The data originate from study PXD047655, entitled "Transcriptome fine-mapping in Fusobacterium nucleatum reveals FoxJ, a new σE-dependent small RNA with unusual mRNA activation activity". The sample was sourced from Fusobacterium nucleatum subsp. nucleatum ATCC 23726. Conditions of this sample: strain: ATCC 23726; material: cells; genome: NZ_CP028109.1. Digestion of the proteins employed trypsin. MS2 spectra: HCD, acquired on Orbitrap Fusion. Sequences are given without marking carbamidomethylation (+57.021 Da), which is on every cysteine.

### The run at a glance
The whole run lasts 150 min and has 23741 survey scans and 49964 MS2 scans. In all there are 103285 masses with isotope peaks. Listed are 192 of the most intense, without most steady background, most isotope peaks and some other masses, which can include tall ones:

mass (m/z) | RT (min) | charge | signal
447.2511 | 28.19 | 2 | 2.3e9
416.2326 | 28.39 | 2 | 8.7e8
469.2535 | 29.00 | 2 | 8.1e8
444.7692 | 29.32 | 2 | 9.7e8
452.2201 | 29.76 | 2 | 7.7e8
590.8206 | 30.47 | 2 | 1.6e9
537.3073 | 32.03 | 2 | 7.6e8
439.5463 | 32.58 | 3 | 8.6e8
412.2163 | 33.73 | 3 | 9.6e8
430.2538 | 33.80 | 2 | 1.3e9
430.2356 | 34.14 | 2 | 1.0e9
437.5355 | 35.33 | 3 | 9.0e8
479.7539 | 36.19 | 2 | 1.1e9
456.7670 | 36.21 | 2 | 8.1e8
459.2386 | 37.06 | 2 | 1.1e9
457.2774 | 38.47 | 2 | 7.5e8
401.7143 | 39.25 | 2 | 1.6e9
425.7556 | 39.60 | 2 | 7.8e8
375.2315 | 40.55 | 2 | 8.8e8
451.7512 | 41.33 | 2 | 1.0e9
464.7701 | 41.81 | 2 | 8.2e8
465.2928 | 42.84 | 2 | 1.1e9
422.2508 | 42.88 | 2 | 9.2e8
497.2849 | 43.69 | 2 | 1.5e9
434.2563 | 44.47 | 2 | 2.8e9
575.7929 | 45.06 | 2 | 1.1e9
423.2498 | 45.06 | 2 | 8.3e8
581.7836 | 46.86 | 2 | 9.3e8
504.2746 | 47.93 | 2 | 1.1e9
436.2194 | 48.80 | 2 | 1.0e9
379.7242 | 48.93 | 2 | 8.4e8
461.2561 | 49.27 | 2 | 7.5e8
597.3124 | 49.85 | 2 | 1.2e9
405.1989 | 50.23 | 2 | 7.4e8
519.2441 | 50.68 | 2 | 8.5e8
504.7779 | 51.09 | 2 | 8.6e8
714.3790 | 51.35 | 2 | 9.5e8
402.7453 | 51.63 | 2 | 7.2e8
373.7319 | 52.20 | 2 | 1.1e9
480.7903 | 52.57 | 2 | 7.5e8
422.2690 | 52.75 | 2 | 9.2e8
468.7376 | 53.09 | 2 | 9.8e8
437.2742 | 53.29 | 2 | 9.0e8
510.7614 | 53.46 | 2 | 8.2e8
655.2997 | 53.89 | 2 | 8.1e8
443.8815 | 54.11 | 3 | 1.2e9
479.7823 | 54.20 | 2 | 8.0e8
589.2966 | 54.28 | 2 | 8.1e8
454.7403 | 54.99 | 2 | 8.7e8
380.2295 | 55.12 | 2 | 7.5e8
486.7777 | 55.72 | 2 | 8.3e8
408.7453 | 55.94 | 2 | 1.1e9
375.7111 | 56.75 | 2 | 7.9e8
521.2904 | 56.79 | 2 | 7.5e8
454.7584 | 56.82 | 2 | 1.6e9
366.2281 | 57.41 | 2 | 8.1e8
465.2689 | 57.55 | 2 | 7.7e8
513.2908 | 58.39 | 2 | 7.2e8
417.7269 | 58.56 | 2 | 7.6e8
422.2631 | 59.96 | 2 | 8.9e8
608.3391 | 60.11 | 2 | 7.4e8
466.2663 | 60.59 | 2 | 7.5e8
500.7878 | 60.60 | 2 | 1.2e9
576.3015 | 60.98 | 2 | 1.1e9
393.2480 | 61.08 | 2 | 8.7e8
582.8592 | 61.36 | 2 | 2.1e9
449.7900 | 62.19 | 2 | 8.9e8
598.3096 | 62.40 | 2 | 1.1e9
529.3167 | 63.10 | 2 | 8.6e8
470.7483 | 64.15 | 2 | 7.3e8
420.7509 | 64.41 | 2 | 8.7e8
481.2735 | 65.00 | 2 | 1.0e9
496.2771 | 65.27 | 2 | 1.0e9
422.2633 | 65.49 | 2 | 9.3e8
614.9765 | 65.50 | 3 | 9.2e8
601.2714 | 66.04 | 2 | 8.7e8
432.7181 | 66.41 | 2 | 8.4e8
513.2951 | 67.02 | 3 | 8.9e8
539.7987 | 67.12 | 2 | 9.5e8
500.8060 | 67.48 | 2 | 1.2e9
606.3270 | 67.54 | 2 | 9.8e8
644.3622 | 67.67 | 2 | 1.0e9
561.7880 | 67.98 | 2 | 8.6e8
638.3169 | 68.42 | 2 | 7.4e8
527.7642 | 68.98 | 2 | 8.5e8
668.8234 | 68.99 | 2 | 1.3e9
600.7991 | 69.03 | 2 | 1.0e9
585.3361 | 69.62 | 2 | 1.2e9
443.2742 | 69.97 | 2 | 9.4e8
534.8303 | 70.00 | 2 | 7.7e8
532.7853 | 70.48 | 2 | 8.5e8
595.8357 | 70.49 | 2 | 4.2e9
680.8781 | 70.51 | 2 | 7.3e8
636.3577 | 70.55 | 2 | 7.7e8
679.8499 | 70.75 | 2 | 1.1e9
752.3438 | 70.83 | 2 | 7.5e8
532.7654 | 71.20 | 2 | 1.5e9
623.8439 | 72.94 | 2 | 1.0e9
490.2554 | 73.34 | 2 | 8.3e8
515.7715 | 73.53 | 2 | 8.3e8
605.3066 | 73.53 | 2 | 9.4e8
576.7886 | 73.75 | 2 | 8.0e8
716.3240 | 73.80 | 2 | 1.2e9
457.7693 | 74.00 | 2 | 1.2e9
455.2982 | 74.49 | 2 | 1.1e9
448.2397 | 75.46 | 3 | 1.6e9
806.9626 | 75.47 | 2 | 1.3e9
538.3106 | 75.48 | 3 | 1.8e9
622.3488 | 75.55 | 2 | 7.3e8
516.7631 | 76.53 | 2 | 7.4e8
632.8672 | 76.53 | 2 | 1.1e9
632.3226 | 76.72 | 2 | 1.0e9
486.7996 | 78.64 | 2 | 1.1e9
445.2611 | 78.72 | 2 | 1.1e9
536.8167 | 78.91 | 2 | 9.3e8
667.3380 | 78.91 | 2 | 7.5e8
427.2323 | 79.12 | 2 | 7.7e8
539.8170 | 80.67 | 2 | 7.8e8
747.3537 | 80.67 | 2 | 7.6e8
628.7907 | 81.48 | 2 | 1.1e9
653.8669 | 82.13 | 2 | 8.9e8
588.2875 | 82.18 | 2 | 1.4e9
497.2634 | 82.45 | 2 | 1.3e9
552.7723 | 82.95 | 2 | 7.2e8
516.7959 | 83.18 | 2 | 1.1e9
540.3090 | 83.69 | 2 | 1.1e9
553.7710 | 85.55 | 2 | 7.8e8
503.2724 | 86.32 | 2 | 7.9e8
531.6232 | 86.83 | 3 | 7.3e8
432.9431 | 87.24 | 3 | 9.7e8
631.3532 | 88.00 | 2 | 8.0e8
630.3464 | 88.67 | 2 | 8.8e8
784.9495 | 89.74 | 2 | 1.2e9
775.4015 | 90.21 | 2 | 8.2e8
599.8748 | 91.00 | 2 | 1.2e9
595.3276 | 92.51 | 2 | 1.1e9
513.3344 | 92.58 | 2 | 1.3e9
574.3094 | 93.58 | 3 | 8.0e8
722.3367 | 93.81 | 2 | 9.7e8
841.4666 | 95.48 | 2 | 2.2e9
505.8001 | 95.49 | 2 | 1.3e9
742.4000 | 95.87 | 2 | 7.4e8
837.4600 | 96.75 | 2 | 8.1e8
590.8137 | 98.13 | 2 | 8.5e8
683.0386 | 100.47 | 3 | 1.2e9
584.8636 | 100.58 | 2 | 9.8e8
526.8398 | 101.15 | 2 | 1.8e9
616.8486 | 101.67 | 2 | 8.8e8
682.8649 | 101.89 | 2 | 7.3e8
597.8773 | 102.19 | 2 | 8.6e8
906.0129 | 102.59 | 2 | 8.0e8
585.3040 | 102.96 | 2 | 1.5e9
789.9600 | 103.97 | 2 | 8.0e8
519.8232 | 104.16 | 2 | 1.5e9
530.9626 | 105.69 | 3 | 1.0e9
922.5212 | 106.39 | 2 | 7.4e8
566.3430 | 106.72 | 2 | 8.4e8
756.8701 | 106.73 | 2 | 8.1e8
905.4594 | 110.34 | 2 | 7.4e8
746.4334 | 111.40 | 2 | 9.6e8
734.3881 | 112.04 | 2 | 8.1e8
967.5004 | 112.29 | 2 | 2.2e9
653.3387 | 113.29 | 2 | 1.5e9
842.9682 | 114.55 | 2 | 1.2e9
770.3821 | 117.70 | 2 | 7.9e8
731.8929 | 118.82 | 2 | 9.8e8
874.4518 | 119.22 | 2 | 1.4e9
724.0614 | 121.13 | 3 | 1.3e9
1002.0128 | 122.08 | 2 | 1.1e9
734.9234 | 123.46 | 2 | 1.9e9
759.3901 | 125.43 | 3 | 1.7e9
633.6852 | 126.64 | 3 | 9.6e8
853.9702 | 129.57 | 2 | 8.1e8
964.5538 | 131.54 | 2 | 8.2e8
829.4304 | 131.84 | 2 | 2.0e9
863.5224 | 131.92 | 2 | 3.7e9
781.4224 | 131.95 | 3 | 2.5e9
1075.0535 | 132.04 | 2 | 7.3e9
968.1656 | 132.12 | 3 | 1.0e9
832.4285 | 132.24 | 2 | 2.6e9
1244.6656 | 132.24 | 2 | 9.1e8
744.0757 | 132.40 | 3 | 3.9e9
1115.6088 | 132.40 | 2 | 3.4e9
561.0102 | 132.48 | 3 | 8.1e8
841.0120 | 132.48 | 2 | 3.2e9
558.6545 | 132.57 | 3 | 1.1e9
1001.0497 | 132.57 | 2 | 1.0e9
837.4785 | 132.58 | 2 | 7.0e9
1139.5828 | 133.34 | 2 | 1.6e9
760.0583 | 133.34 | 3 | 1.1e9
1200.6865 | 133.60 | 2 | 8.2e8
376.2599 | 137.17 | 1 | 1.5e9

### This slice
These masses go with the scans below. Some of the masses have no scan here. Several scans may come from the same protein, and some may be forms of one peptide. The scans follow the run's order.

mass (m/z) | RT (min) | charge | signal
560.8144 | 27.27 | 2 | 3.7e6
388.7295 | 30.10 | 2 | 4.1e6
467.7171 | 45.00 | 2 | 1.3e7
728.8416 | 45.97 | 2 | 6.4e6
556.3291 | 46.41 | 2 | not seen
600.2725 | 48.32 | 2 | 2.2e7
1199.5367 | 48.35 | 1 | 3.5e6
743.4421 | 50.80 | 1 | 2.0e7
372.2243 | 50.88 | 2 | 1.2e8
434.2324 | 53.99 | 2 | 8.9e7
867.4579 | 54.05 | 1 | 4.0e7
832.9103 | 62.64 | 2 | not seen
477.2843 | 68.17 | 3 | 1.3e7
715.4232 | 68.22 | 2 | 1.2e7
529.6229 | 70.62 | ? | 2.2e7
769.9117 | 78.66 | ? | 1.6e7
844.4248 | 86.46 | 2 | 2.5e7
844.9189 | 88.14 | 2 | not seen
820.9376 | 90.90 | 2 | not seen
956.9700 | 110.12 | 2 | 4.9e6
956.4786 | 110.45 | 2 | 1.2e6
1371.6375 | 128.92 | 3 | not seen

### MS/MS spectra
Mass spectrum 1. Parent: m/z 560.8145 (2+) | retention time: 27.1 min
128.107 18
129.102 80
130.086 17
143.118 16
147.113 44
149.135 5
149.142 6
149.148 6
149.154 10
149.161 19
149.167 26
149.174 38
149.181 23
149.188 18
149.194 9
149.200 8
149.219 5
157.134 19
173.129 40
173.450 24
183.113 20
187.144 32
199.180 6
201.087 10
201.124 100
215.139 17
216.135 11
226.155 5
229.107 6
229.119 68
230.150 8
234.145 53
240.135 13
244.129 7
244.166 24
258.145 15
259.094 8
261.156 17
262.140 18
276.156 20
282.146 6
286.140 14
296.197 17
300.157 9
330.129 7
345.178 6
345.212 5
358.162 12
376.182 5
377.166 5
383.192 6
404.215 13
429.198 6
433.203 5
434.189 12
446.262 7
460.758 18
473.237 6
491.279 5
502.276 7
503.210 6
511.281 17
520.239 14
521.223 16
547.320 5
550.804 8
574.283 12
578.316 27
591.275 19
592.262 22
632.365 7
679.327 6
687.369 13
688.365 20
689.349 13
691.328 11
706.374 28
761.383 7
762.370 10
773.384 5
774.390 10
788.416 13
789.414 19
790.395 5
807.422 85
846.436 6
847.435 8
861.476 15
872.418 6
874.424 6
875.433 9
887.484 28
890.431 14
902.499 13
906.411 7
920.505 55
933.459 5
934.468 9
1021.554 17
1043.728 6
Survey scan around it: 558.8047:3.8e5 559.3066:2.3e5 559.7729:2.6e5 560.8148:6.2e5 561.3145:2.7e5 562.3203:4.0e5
Top hit: VTLTQSK[+14.0157]DSK
Est. probability: 0.55
Lower-ranked matches: VTLTQSKD[+14.0157]SK (confidence 0.35)
Localization is not certain.
Peak identities for the first candidate: 201.124 is b2, 807.422 is y7, 129.102 is y1-18, 920.505 is y8, 234.145 is y2, 147.113 is y1, 173.129 is a2, 187.144 is int(TL-28), 706.374 is y6, 887.484 is b8, 578.316 is y5, 688.365 is y6-18, 183.113 is b2-18, 789.414 is y7-18, 460.758 is y8(2+), 130.086 is y1-17, 1021.554 is y9, 215.139 is int(TL), 511.281 is y9(2+), 296.197 is b3-18, 258.145 is int(K[+14.0157]D), 404.215 is y7(2+), 902.499 is y8-18, 689.349 is y6-17, 216.135 is y2-18, 230.150 is int(SK[+14.0157]), 502.276 is y9-18(2+), 473.237 is int(QSK[+14.0157]D), 345.178 is y6-17(2+), 790.395 is y7-17, 491.279 is y4

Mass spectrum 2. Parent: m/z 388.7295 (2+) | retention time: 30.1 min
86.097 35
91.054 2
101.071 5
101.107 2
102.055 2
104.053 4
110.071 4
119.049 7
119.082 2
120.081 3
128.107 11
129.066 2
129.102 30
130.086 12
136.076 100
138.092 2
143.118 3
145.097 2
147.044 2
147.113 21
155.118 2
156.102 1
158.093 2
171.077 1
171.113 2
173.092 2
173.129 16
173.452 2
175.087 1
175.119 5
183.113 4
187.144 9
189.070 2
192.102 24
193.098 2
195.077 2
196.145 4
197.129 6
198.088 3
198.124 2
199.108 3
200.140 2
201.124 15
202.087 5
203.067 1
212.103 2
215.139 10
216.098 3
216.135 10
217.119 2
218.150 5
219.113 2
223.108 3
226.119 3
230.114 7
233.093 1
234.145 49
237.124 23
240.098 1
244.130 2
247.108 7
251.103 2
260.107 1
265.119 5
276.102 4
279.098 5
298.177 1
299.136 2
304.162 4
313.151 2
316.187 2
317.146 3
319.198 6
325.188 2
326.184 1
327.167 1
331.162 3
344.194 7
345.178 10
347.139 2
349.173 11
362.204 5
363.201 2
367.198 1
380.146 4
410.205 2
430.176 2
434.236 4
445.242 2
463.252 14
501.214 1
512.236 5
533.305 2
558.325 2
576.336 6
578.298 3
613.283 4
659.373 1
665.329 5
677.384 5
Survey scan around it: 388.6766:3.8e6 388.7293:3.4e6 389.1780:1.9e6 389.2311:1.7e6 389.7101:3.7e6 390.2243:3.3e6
Top hit: VTLTQSK
Est. probability: 0.99
Lower-ranked matches: nothing close
Peak identities: 234.145 is y2, 86.097 is Imm-L/I, 129.102 is y1-18, 147.113 is y1, 173.129 is a2, 201.124 is b2, 463.252 is y4, 130.086 is y1-17, 345.178 is y3-17, 216.135 is y2-18, 344.194 is y3-18, 576.336 is y5, 101.071 is Imm-Q, 362.204 is y3, 677.384 is y6, 183.113 is b2-18, 317.146 is int(TQS), 101.107 is Imm-K, 445.242 is y4-18, 217.119 is y2-17, 299.136 is int(TQS-18), 558.325 is y5-18, 316.187 is int(TLT), 659.373 is y6-18, 298.177 is int(TLT-18)

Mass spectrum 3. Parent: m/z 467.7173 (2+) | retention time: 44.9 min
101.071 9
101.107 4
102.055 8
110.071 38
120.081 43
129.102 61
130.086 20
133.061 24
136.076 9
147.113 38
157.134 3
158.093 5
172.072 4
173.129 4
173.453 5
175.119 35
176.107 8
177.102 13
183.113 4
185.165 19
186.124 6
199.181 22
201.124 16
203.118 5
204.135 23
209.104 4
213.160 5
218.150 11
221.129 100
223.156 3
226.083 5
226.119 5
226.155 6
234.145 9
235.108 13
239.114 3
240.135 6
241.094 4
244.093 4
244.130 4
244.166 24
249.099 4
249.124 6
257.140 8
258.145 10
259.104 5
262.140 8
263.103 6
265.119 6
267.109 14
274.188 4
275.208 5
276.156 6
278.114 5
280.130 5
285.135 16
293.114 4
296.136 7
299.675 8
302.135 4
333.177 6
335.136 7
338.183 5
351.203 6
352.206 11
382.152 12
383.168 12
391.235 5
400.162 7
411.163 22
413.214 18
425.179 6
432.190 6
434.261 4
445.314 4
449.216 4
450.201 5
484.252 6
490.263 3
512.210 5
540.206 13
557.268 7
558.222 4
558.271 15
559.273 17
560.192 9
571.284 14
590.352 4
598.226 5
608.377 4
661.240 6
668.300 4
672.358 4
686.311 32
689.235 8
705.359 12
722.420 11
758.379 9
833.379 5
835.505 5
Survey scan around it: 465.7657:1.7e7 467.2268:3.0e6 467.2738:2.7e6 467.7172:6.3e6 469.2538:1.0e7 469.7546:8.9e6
Top hit: TFDSAHEK
Est. probability: 0.99
Lower-ranked matches: nothing close
Peak identities: 221.129 is a2, 129.102 is y1-18, 120.081 is Imm-F, 147.113 is y1, 110.071 is Imm-H, 686.311 is y6, 411.163 is int(DSAH), 130.086 is y1-17, 413.214 is y3, 571.284 is y5, 258.145 is y2-18, 102.055 is Imm-E, 296.136 is int(SAH), 276.156 is y2, 249.124 is b2, 484.252 is y4, 425.179 is int(SAHE), 833.379 is y7, 668.300 is y6-18, 101.107 is Imm-K

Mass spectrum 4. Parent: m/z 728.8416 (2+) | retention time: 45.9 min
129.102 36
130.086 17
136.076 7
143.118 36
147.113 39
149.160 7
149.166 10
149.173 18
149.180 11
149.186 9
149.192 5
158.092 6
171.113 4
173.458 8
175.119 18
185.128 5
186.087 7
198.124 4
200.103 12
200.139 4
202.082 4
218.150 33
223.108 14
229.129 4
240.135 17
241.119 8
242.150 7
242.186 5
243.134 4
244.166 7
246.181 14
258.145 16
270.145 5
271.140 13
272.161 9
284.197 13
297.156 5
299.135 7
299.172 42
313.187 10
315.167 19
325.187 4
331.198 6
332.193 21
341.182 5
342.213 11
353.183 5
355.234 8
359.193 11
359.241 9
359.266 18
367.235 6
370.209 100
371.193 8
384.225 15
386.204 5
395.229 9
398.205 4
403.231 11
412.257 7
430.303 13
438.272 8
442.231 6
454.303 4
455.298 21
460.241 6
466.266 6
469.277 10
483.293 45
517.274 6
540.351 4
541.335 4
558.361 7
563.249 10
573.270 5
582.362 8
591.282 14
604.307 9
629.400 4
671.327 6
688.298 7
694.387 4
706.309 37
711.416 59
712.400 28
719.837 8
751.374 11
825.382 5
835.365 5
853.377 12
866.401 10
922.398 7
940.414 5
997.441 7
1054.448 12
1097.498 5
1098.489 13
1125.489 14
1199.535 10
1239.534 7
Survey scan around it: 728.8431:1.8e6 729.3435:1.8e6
Top hit: not identified

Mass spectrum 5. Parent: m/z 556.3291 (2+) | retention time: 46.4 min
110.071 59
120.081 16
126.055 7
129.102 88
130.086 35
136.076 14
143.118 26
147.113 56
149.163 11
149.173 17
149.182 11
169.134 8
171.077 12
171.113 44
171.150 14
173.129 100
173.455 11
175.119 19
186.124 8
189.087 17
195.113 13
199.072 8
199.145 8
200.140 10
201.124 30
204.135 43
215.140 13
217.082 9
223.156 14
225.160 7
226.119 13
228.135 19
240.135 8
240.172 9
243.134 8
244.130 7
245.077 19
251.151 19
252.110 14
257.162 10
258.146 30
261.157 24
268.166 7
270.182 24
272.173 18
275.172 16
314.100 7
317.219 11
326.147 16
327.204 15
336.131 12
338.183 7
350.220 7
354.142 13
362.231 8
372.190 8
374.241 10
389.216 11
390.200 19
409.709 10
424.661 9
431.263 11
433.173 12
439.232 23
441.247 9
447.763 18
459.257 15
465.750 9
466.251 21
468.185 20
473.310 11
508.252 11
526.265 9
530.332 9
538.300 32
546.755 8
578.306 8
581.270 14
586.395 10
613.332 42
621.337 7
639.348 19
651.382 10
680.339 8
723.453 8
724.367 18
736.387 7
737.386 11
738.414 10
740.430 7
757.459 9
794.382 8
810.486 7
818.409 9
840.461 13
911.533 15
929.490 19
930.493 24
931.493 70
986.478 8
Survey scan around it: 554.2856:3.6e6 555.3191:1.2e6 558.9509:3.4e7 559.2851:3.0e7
Top hit: TVTSHLVINK
Est. probability: 0.99
Lower-ranked matches: nothing close
Peak identities: 173.129 is a2, 129.102 is y1-18, 110.071 is Imm-H, 147.113 is y1, 130.086 is y1-17, 201.124 is b2, 261.157 is y2, 439.232 is int(TSHL), 639.348 is b6, 326.147 is int(TSH), 911.533 is y8, 327.204 is int(VIN), 508.252 is b5-18, 473.310 is y4, 738.414 is b7, 586.395 is y5, 374.241 is y3, 526.265 is b5, 362.231 is y6(2+), 723.453 is y6, 244.130 is y2-17, 350.220 is int(HLV), 810.486 is y7, 338.183 is int(SHL), 621.337 is b6-18
Probable co-eluting peptide: AVVVQGPPGTGK/2 at m/z 555.32, with 171.113 is b2, 204.135 is y2, 270.182 is b3, 459.257 is y5, 613.332 is y7, 651.382 is b7, 840.461 is y9

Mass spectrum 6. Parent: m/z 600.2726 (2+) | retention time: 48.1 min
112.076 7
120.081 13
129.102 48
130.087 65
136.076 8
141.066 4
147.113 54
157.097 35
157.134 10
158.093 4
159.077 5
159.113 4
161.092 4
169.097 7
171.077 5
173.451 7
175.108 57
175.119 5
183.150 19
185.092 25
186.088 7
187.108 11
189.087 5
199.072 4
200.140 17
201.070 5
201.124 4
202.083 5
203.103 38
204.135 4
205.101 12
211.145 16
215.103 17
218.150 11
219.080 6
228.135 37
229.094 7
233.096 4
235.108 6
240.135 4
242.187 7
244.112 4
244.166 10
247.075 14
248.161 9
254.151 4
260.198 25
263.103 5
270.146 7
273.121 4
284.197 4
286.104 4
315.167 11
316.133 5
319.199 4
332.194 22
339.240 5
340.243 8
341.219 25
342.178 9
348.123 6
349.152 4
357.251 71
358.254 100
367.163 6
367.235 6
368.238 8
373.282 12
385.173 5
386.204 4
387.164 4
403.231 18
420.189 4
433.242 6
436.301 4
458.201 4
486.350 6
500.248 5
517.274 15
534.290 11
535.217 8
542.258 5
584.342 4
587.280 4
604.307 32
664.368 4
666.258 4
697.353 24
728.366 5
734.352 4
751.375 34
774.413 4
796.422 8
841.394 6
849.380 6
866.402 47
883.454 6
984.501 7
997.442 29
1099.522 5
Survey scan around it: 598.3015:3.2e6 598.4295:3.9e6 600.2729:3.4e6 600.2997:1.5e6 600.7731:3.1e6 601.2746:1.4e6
Top hit: TTMDFSNANAK
Est. probability: 0.99
Lower-ranked matches: nothing close
Peak identities: 130.087 is y1-17, 175.108 is a2, 147.113 is y1, 129.102 is y1-18, 866.402 is y8, 203.103 is b2, 751.375 is y7, 604.307 is y6, 997.442 is y9, 185.092 is b2-18, 332.194 is y3, 403.231 is y4, 200.140 is y2-18, 517.274 is y5, 120.081 is Imm-F, 315.167 is y3-17, 218.150 is y2, 849.380 is y8-17, 348.123 is int(TMD), 500.248 is y5-17, 316.133 is b3-18, 349.152 is int(FSN), 201.124 is y2-17, 386.204 is y4-17, 734.352 is y7-17, 273.121 is int(SNA), 420.189 is int(FSNA), 387.164 is int(SNAN), 587.280 is y6-17
Probable co-eluting peptide: VDTSVYTNATK/2 at m/z 599.80, with 215.103 is b2, 248.161 is y2, 319.199 is y3, 433.242 is y4, 534.290 is y5, 697.353 is y6, 796.422 is y7, 883.454 is y8, 984.501 is y9, 1099.522 is y10

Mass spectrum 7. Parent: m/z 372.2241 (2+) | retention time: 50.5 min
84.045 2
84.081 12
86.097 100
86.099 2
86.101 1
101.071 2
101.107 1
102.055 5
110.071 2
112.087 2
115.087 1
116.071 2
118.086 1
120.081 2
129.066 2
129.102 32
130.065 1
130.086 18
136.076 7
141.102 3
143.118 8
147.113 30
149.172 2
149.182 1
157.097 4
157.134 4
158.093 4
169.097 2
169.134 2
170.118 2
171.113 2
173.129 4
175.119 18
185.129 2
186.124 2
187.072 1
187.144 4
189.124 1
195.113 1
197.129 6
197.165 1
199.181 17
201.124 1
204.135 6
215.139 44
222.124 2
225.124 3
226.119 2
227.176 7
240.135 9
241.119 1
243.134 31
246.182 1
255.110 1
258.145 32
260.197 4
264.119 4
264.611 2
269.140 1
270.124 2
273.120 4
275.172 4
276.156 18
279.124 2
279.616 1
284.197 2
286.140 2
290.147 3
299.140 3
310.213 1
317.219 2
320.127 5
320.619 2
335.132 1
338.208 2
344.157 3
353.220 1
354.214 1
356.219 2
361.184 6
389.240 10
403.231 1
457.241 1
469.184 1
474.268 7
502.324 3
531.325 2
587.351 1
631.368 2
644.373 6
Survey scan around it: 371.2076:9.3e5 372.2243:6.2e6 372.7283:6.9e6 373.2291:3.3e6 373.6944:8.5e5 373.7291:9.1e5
Top hit: VGILADR
Est. probability: 0.99
Lower-ranked matches: nothing close
Peak identities: 86.097 is Imm-L/I, 129.102 is a2, 175.119 is y1, 474.268 is y4, 644.373 is y6, 361.184 is y3, 273.120 is y2-17, 158.093 is y1-17, 157.097 is b2, 344.157 is y3-17, 290.147 is y2, 284.197 is int(GIL), 112.087 is Imm-R-17, 457.241 is y4-17, 587.351 is y5

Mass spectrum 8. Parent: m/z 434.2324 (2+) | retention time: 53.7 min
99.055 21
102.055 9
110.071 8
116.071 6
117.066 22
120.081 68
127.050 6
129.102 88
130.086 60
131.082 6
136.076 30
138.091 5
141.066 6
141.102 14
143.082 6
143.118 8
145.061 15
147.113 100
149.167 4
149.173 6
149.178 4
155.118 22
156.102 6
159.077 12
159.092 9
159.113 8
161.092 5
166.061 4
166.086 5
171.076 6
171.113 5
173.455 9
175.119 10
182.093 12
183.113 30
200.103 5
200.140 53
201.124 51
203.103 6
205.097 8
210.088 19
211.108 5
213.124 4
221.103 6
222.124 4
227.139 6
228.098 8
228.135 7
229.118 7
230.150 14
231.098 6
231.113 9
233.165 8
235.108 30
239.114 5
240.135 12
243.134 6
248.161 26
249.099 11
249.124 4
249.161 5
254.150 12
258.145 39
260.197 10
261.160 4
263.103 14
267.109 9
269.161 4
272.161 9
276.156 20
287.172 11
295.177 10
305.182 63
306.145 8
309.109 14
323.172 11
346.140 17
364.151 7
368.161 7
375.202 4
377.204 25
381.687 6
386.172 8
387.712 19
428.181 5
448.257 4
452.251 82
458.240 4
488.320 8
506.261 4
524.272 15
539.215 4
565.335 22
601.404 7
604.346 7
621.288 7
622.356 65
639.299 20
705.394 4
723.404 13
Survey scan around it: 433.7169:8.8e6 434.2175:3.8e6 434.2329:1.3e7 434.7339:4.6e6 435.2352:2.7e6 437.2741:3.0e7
Top hit: GSTGLFGTK
Est. probability: 0.99
Lower-ranked matches: nothing close
Peak identities: 147.113 is y1, 129.102 is y1-18, 452.251 is y4, 120.081 is Imm-F, 622.356 is y6, 305.182 is y3, 130.086 is y1-17, 248.161 is y2, 565.335 is y5, 117.066 is a2, 145.061 is b2, 230.150 is y2-18, 723.404 is y7, 254.150 is int(TGL-18), 287.172 is y3-18, 272.161 is int(TGL), 228.098 is b3-18, 306.145 is int(FGT), 604.346 is y6-18, 127.050 is b2-18, 705.394 is y7-18, 375.202 is int(GLFG)

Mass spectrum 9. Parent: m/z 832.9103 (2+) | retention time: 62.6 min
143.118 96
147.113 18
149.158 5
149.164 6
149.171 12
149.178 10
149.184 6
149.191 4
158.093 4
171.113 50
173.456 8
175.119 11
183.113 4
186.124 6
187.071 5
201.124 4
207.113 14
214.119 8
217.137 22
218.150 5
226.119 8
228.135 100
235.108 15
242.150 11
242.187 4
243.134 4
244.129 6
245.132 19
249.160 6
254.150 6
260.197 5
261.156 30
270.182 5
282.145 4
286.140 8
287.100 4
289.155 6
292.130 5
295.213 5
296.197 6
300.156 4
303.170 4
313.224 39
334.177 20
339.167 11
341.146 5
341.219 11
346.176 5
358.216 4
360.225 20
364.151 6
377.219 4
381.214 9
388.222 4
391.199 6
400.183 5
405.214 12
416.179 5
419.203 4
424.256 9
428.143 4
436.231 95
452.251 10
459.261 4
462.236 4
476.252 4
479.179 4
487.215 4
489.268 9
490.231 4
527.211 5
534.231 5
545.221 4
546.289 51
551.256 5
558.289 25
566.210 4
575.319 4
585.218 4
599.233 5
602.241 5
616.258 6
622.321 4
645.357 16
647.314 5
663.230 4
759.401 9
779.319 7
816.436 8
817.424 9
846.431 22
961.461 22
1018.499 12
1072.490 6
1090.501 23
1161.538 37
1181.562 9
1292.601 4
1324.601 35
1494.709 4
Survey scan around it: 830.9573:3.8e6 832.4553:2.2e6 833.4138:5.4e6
Top hit: AVGIYAEDSNVGEVNK
Est. probability: 0.99
Lower-ranked matches: nothing close
Peak identities: 228.135 is b3, 143.118 is a2, 546.289 is y5, 171.113 is b2, 313.224 is a4, 1161.538 is y11, 1324.601 is y12, 261.156 is y2, 1090.501 is y10, 961.461 is y9, 846.431 is y8, 334.177 is int(GIY), 360.225 is y3, 147.113 is y1, 645.357 is y6, 235.108 is int(YA), 207.113 is int(YA-28), 405.214 is int(GIYA), 341.219 is b4, 759.401 is y7, 489.268 is y4, 214.119 is int(NV), 286.140 is int(VGE), 244.129 is y2-17, 1072.490 is y10-18, 186.124 is int(NV-28), 364.151 is int(YAE), 187.071 is int(GE), 416.179 is int(DSNV), 270.182 is int(VGI), 400.183 is int(NVGE), 479.179 is int(YAED), 575.319 is b6, 1494.709 is y14

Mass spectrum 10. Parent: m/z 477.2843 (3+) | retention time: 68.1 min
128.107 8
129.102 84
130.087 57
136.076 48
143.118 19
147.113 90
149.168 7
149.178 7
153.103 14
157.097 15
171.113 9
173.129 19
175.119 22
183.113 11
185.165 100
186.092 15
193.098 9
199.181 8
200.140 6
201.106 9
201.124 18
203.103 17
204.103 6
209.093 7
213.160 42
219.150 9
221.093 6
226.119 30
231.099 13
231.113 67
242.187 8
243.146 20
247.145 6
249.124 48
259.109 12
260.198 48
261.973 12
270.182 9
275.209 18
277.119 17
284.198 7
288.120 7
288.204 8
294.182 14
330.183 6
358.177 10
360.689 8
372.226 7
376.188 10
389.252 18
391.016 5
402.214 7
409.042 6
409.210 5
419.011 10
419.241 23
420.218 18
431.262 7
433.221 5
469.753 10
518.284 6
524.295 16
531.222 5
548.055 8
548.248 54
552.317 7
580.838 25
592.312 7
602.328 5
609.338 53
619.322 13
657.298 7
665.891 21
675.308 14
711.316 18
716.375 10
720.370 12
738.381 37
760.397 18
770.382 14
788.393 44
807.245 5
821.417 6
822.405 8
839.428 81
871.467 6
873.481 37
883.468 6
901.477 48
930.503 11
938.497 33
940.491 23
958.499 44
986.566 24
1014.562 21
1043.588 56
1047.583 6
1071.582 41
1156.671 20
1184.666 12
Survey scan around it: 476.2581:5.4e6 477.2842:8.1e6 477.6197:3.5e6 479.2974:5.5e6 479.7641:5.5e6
Top hit: VGILADRGTSSIIK
Est. probability: 0.99
Lower-ranked matches: nothing close
Peak identities: 147.113 is y1, 129.102 is a2, 130.087 is y1-17, 260.198 is y2, 580.838 is y11(2+), 665.891 is y13(2+), 524.295 is y10(2+), 157.097 is b2, 270.182 is b3, 242.187 is a3, 431.262 is y8(2+), 1047.583 is y10
Probable co-eluting peptide: EFVIVTEGYNKK/3 at m/z 476.26, with 275.209 is y2, 277.119 is b2, 376.188 is b3, 389.252 is y3, 552.317 is y4, 609.338 is y5, 738.381 is y6, 839.428 is y7, 938.497 is y8

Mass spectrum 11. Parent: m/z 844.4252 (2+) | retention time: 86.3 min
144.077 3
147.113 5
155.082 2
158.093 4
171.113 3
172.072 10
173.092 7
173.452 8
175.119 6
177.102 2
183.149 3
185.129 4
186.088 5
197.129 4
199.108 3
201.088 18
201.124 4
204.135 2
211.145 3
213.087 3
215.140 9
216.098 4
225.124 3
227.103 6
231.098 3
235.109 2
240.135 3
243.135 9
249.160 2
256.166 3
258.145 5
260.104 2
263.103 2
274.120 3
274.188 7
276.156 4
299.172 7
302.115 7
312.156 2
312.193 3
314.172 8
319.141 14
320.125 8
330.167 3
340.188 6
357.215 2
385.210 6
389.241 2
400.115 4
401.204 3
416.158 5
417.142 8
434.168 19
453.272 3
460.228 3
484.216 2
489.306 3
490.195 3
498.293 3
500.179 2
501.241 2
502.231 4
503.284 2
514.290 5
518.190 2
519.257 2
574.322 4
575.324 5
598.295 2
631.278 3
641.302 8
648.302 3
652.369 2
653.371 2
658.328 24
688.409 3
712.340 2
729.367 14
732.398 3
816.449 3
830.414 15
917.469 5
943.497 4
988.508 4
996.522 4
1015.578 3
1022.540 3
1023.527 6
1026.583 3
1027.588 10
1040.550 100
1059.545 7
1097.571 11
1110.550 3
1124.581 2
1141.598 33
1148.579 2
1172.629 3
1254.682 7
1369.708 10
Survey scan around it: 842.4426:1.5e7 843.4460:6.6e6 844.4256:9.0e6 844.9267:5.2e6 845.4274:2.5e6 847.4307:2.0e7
Top hit: NGFDITPLTAPTGNNR
Est. probability: 0.99
Lower-ranked matches: nothing close
Peak identities: 1040.550 is y10, 1141.598 is y11, 658.328 is y6, 434.168 is b4, 830.414 is y8, 319.141 is b3, 729.367 is y7, 172.072 is b2, 1369.708 is y13, 215.140 is int(IT), 641.302 is y6-17, 417.142 is b4-17, 320.125 is int(GFD), 302.115 is b3-17, 173.092 is int(TA), 1254.682 is y12, 1023.527 is y10-17, 175.119 is y1, 416.158 is b4-18, 943.497 is y9, 158.093 is y1-17, 197.129 is int(IT-18), 330.167 is int(DIT), 1022.540 is y10-18, 631.278 is b6-17, 1110.550 is b11-17, 183.149 is int(PL-28), 171.113 is int(TP-28), 199.108 is int(TP), 460.228 is y4, 211.145 is int(PL), 312.193 is int(ITP), 144.077 is a2, 648.302 is b6, 712.340 is y7-17, 263.103 is int(FD), 1124.581 is y11-17, 312.156 is int(DIT-18), 235.109 is int(FD-28), 484.216 is int(PTGNN), 155.082 is int(TA-18)

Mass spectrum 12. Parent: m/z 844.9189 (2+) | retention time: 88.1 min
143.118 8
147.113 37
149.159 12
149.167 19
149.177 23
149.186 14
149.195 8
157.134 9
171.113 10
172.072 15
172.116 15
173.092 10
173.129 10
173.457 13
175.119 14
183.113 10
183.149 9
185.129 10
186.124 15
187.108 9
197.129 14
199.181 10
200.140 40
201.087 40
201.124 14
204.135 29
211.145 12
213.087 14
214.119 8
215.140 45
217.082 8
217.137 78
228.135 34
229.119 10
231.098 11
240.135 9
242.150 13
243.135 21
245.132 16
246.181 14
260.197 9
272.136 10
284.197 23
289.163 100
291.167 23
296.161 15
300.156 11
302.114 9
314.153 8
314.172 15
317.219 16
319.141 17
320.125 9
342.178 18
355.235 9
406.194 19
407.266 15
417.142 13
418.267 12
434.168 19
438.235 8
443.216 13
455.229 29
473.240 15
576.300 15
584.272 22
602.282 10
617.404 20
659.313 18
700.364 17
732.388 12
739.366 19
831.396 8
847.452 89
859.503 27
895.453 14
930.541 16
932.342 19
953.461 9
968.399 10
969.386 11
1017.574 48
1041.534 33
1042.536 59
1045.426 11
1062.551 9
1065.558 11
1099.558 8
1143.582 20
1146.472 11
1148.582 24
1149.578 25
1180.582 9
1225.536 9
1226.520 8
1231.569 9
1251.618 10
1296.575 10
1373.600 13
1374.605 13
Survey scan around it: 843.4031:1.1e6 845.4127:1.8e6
Compared with scan 11, this peptide measures about 0.99 Da heavier. The peaks in common include scan 11's b2, b3, b4 and y1. Moved by the same mass: scan 11's y6 to 659.313, y8 to 831.396, y10 to 1041.534.
Top hit: NGFDITPLTAPTGN[+0.9840]NR
Est. probability: 0.90
Lower-ranked matches: nothing close
Peak identities: 289.163 is y2, 1041.534 is y10, 434.168 is b4, 659.313 is y6, 319.141 is b3, 172.072 is b2, 175.119 is y1, 417.142 is b4-17, 272.136 is y2-17, 302.114 is b3-17, 831.396 is y8

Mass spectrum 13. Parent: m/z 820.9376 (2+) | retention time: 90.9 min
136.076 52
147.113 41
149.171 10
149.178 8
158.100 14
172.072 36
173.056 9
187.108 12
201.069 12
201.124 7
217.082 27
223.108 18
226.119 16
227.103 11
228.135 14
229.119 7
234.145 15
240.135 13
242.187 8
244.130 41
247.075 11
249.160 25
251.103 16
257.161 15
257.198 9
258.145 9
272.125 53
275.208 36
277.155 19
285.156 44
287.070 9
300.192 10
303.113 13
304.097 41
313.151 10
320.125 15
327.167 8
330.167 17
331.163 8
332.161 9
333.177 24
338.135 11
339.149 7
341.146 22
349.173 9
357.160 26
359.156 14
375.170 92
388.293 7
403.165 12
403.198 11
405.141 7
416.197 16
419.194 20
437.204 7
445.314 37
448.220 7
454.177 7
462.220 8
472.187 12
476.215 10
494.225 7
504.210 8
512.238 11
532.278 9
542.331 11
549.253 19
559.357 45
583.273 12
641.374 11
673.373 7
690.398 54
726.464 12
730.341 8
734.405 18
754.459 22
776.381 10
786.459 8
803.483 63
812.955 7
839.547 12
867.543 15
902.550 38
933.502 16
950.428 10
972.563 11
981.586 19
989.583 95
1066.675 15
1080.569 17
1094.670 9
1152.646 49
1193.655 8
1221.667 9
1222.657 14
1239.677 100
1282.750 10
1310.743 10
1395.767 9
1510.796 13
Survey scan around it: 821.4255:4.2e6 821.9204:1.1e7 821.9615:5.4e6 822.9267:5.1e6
Top hit: GNIYLFAQGGSTATLK
Est. probability: 0.85
Lower-ranked matches: nothing close
Peak identities: 136.076 is Imm-Y, 285.156 is b3, 147.113 is y1, 172.072 is b2, 734.405 is y8, 1080.569 is y11, 933.502 is y10, 257.161 is a3, 532.278 is y11-17(2+), 1193.655 is y12, 242.187 is y2-18, 448.220 is b4

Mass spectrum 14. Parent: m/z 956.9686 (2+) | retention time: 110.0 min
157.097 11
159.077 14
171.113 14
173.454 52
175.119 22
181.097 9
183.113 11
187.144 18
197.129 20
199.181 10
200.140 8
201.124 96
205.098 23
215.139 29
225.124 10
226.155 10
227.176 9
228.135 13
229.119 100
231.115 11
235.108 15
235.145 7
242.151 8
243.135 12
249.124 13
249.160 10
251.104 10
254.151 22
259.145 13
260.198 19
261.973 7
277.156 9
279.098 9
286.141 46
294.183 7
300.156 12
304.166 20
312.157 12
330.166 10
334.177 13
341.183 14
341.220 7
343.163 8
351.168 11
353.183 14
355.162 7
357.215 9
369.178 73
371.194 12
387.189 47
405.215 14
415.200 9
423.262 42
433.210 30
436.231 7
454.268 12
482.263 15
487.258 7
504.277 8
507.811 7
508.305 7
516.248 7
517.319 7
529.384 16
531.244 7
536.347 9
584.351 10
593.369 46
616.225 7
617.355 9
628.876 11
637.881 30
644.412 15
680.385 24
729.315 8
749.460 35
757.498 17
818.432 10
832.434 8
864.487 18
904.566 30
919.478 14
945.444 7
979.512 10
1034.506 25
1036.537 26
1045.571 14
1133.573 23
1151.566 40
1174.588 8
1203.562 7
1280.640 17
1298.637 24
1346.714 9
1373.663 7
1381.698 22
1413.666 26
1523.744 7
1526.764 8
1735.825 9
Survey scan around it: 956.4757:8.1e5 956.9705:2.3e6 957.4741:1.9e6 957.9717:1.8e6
Top hit: DLGTIDFN[+0.9840]GDDGVGIYLK
Est. probability: 0.99
Lower-ranked matches: nothing close
Peak identities: 229.119 is b2, 201.124 is a2, 369.178 is b4-18, 387.189 is b4, 286.141 is b3, 593.369 is y5, 423.262 is y3, 1151.566 is y11, 749.460 is y7, 1413.666 is y13, 1036.537 is y10, 1298.637 is y12, 260.198 is y2, 864.487 is y8, 482.263 is b5-18, 334.177 is int(GIY), 312.157 is int(TID-18), 330.166 is int(TID), 979.512 is y9, 536.347 is y4, 1526.764 is y14

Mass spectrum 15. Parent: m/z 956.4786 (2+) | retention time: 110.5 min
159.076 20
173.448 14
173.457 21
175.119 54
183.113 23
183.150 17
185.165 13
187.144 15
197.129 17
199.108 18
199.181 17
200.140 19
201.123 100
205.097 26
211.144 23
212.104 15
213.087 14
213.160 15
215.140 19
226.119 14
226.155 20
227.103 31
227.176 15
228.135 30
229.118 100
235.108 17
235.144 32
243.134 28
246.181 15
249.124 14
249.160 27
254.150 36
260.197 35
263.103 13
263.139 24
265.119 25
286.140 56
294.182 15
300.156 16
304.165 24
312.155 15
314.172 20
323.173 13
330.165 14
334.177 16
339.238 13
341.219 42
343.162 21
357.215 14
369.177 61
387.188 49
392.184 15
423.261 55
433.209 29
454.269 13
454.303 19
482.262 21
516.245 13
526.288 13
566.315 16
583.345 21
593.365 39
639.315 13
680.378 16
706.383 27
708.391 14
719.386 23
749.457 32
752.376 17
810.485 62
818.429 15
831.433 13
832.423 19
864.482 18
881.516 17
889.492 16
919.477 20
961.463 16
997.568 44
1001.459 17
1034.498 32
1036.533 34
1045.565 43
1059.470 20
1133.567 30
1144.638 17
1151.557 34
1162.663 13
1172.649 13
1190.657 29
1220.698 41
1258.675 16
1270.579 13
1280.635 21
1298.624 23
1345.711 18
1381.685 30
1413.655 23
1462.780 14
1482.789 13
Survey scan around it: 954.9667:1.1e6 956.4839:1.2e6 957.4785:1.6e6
Compared with scan 14, the neutral mass is about 0.98 Da lighter. Recurring here: scan 14's b3, b4, y2, y3, y5, y7, y8 and y10.
Top hit: DLGTIDFNGDDGVGIYLK
Est. probability: 0.90
Lower-ranked matches: nothing close
Peak identities: 201.123 is a2, 229.118 is b2, 369.177 is b4-18, 286.140 is b3, 423.261 is y3, 387.188 is b4, 593.365 is y5, 260.197 is y2, 1036.533 is y10, 749.457 is y7, 482.262 is b5-18, 864.482 is y8, 334.177 is int(GIY), 312.155 is int(TID-18), 330.165 is int(TID)

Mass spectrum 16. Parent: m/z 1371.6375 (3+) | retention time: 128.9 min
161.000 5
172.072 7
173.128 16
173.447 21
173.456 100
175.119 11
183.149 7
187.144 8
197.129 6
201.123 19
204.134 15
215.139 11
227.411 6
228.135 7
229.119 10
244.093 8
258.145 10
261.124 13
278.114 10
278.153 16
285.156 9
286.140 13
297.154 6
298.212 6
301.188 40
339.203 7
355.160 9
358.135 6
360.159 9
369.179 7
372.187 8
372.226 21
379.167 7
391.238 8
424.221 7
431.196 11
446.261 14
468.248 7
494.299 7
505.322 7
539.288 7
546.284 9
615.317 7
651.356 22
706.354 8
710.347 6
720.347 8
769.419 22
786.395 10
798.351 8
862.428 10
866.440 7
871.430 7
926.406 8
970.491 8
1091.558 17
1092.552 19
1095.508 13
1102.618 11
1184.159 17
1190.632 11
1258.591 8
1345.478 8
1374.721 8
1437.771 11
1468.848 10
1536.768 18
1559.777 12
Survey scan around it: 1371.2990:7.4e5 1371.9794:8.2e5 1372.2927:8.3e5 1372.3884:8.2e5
Top hit: GNHEFNVQSNVTLNENSIGISGEGDLQYGDGTNPYIMK with an M+1 precursor
Est. probability: 0.45
Lower-ranked matches: GNHEFNVQSNVTLNEN[+0.9840]SIGISGEGDLQYGDGTNPYIMK (confidence 0.05); GNHEFNVQSNVTLN[+0.9840]ENSIGISGEGDLQYGDGTNPYIMK (confidence 0.05)
Either deamidation, or the instrument picked a heavier isotope.
Peak identities for the first candidate: 651.356 is y5, 278.153 is y2, 1095.508 is y10, 261.124 is y2-17, 391.238 is y3, 1258.591 is y11, 798.351 is b7, 926.406 is b8, 866.440 is y7, 172.072 is b2

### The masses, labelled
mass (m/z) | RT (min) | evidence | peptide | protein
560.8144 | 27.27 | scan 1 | VTLTQSK[+14.0157]DSK (site uncertain) | Outer membrane autotransporter barrel domain protein (D5REK4)
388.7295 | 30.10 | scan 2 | VTLTQSK | Outer membrane autotransporter barrel domain protein (D5REK4)
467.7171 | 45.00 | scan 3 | TFDSAHEK | Outer membrane autotransporter barrel domain protein (D5REK4)
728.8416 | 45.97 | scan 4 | unlabelled | -
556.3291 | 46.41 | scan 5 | TVTSHLVINK | Outer membrane autotransporter barrel domain protein (D5REK4)
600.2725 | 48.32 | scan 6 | TTMDFSNANAK | Outer membrane autotransporter barrel domain protein (D5REK4)
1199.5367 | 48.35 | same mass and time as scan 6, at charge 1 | TTMDFSNANAK | Outer membrane autotransporter barrel domain protein (D5REK4)
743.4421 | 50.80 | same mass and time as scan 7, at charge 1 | VGILADR | Outer membrane autotransporter barrel domain protein (D5REK4)
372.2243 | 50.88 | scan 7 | VGILADR | Outer membrane autotransporter barrel domain protein (D5REK4)
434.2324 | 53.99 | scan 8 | GSTGLFGTK | Outer membrane autotransporter barrel domain protein (D5REK4)
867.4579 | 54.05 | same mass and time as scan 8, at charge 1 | GSTGLFGTK | Outer membrane autotransporter barrel domain protein (D5REK4)
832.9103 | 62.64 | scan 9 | AVGIYAEDSNVGEVNK | Outer membrane autotransporter barrel domain protein (D5REK4)
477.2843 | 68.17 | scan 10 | VGILADRGTSSIIK | Outer membrane autotransporter barrel domain protein (D5REK4)
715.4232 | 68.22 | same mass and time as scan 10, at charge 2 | VGILADRGTSSIIK | Outer membrane autotransporter barrel domain protein (D5REK4)
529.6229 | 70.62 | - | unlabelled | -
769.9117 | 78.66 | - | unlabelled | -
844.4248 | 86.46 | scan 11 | NGFDITPLTAPTGNNR | Outer membrane autotransporter barrel domain protein (D5REK4)
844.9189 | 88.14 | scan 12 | NGFDITPLTAPTGN[+0.9840]NR | Outer membrane autotransporter barrel domain protein (D5REK4)
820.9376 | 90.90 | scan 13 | GNIYLFAQGGSTATLK | Outer membrane autotransporter barrel domain protein (D5REK4)
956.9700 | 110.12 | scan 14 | DLGTIDFN[+0.9840]GDDGVGIYLK | Outer membrane autotransporter barrel domain protein (D5REK4)
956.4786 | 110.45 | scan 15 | DLGTIDFNGDDGVGIYLK | Outer membrane autotransporter barrel domain protein (D5REK4)
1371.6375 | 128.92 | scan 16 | GNHEFNVQSNVTLNENSIGISGEGDLQYGDGTNPYIMK with an M+1 precursor (only a guess) | Outer membrane autotransporter barrel domain protein (D5REK4), if the peptide is right

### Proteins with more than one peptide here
- Scans 1, 2, 3, 5, 6, 7, 8, 9, 10, 11, 12, 13, 14 and 15: 12 peptides of Outer membrane autotransporter barrel domain protein (HMPREF0397_1639, D5REK4). These scans cover residues 1160-1169, 1205-1238, 1249-1258, 1261-1274, 1333-1341, 1398-1408 and 1427-1466 of its 3461 residues. Scan 16 may belong here too.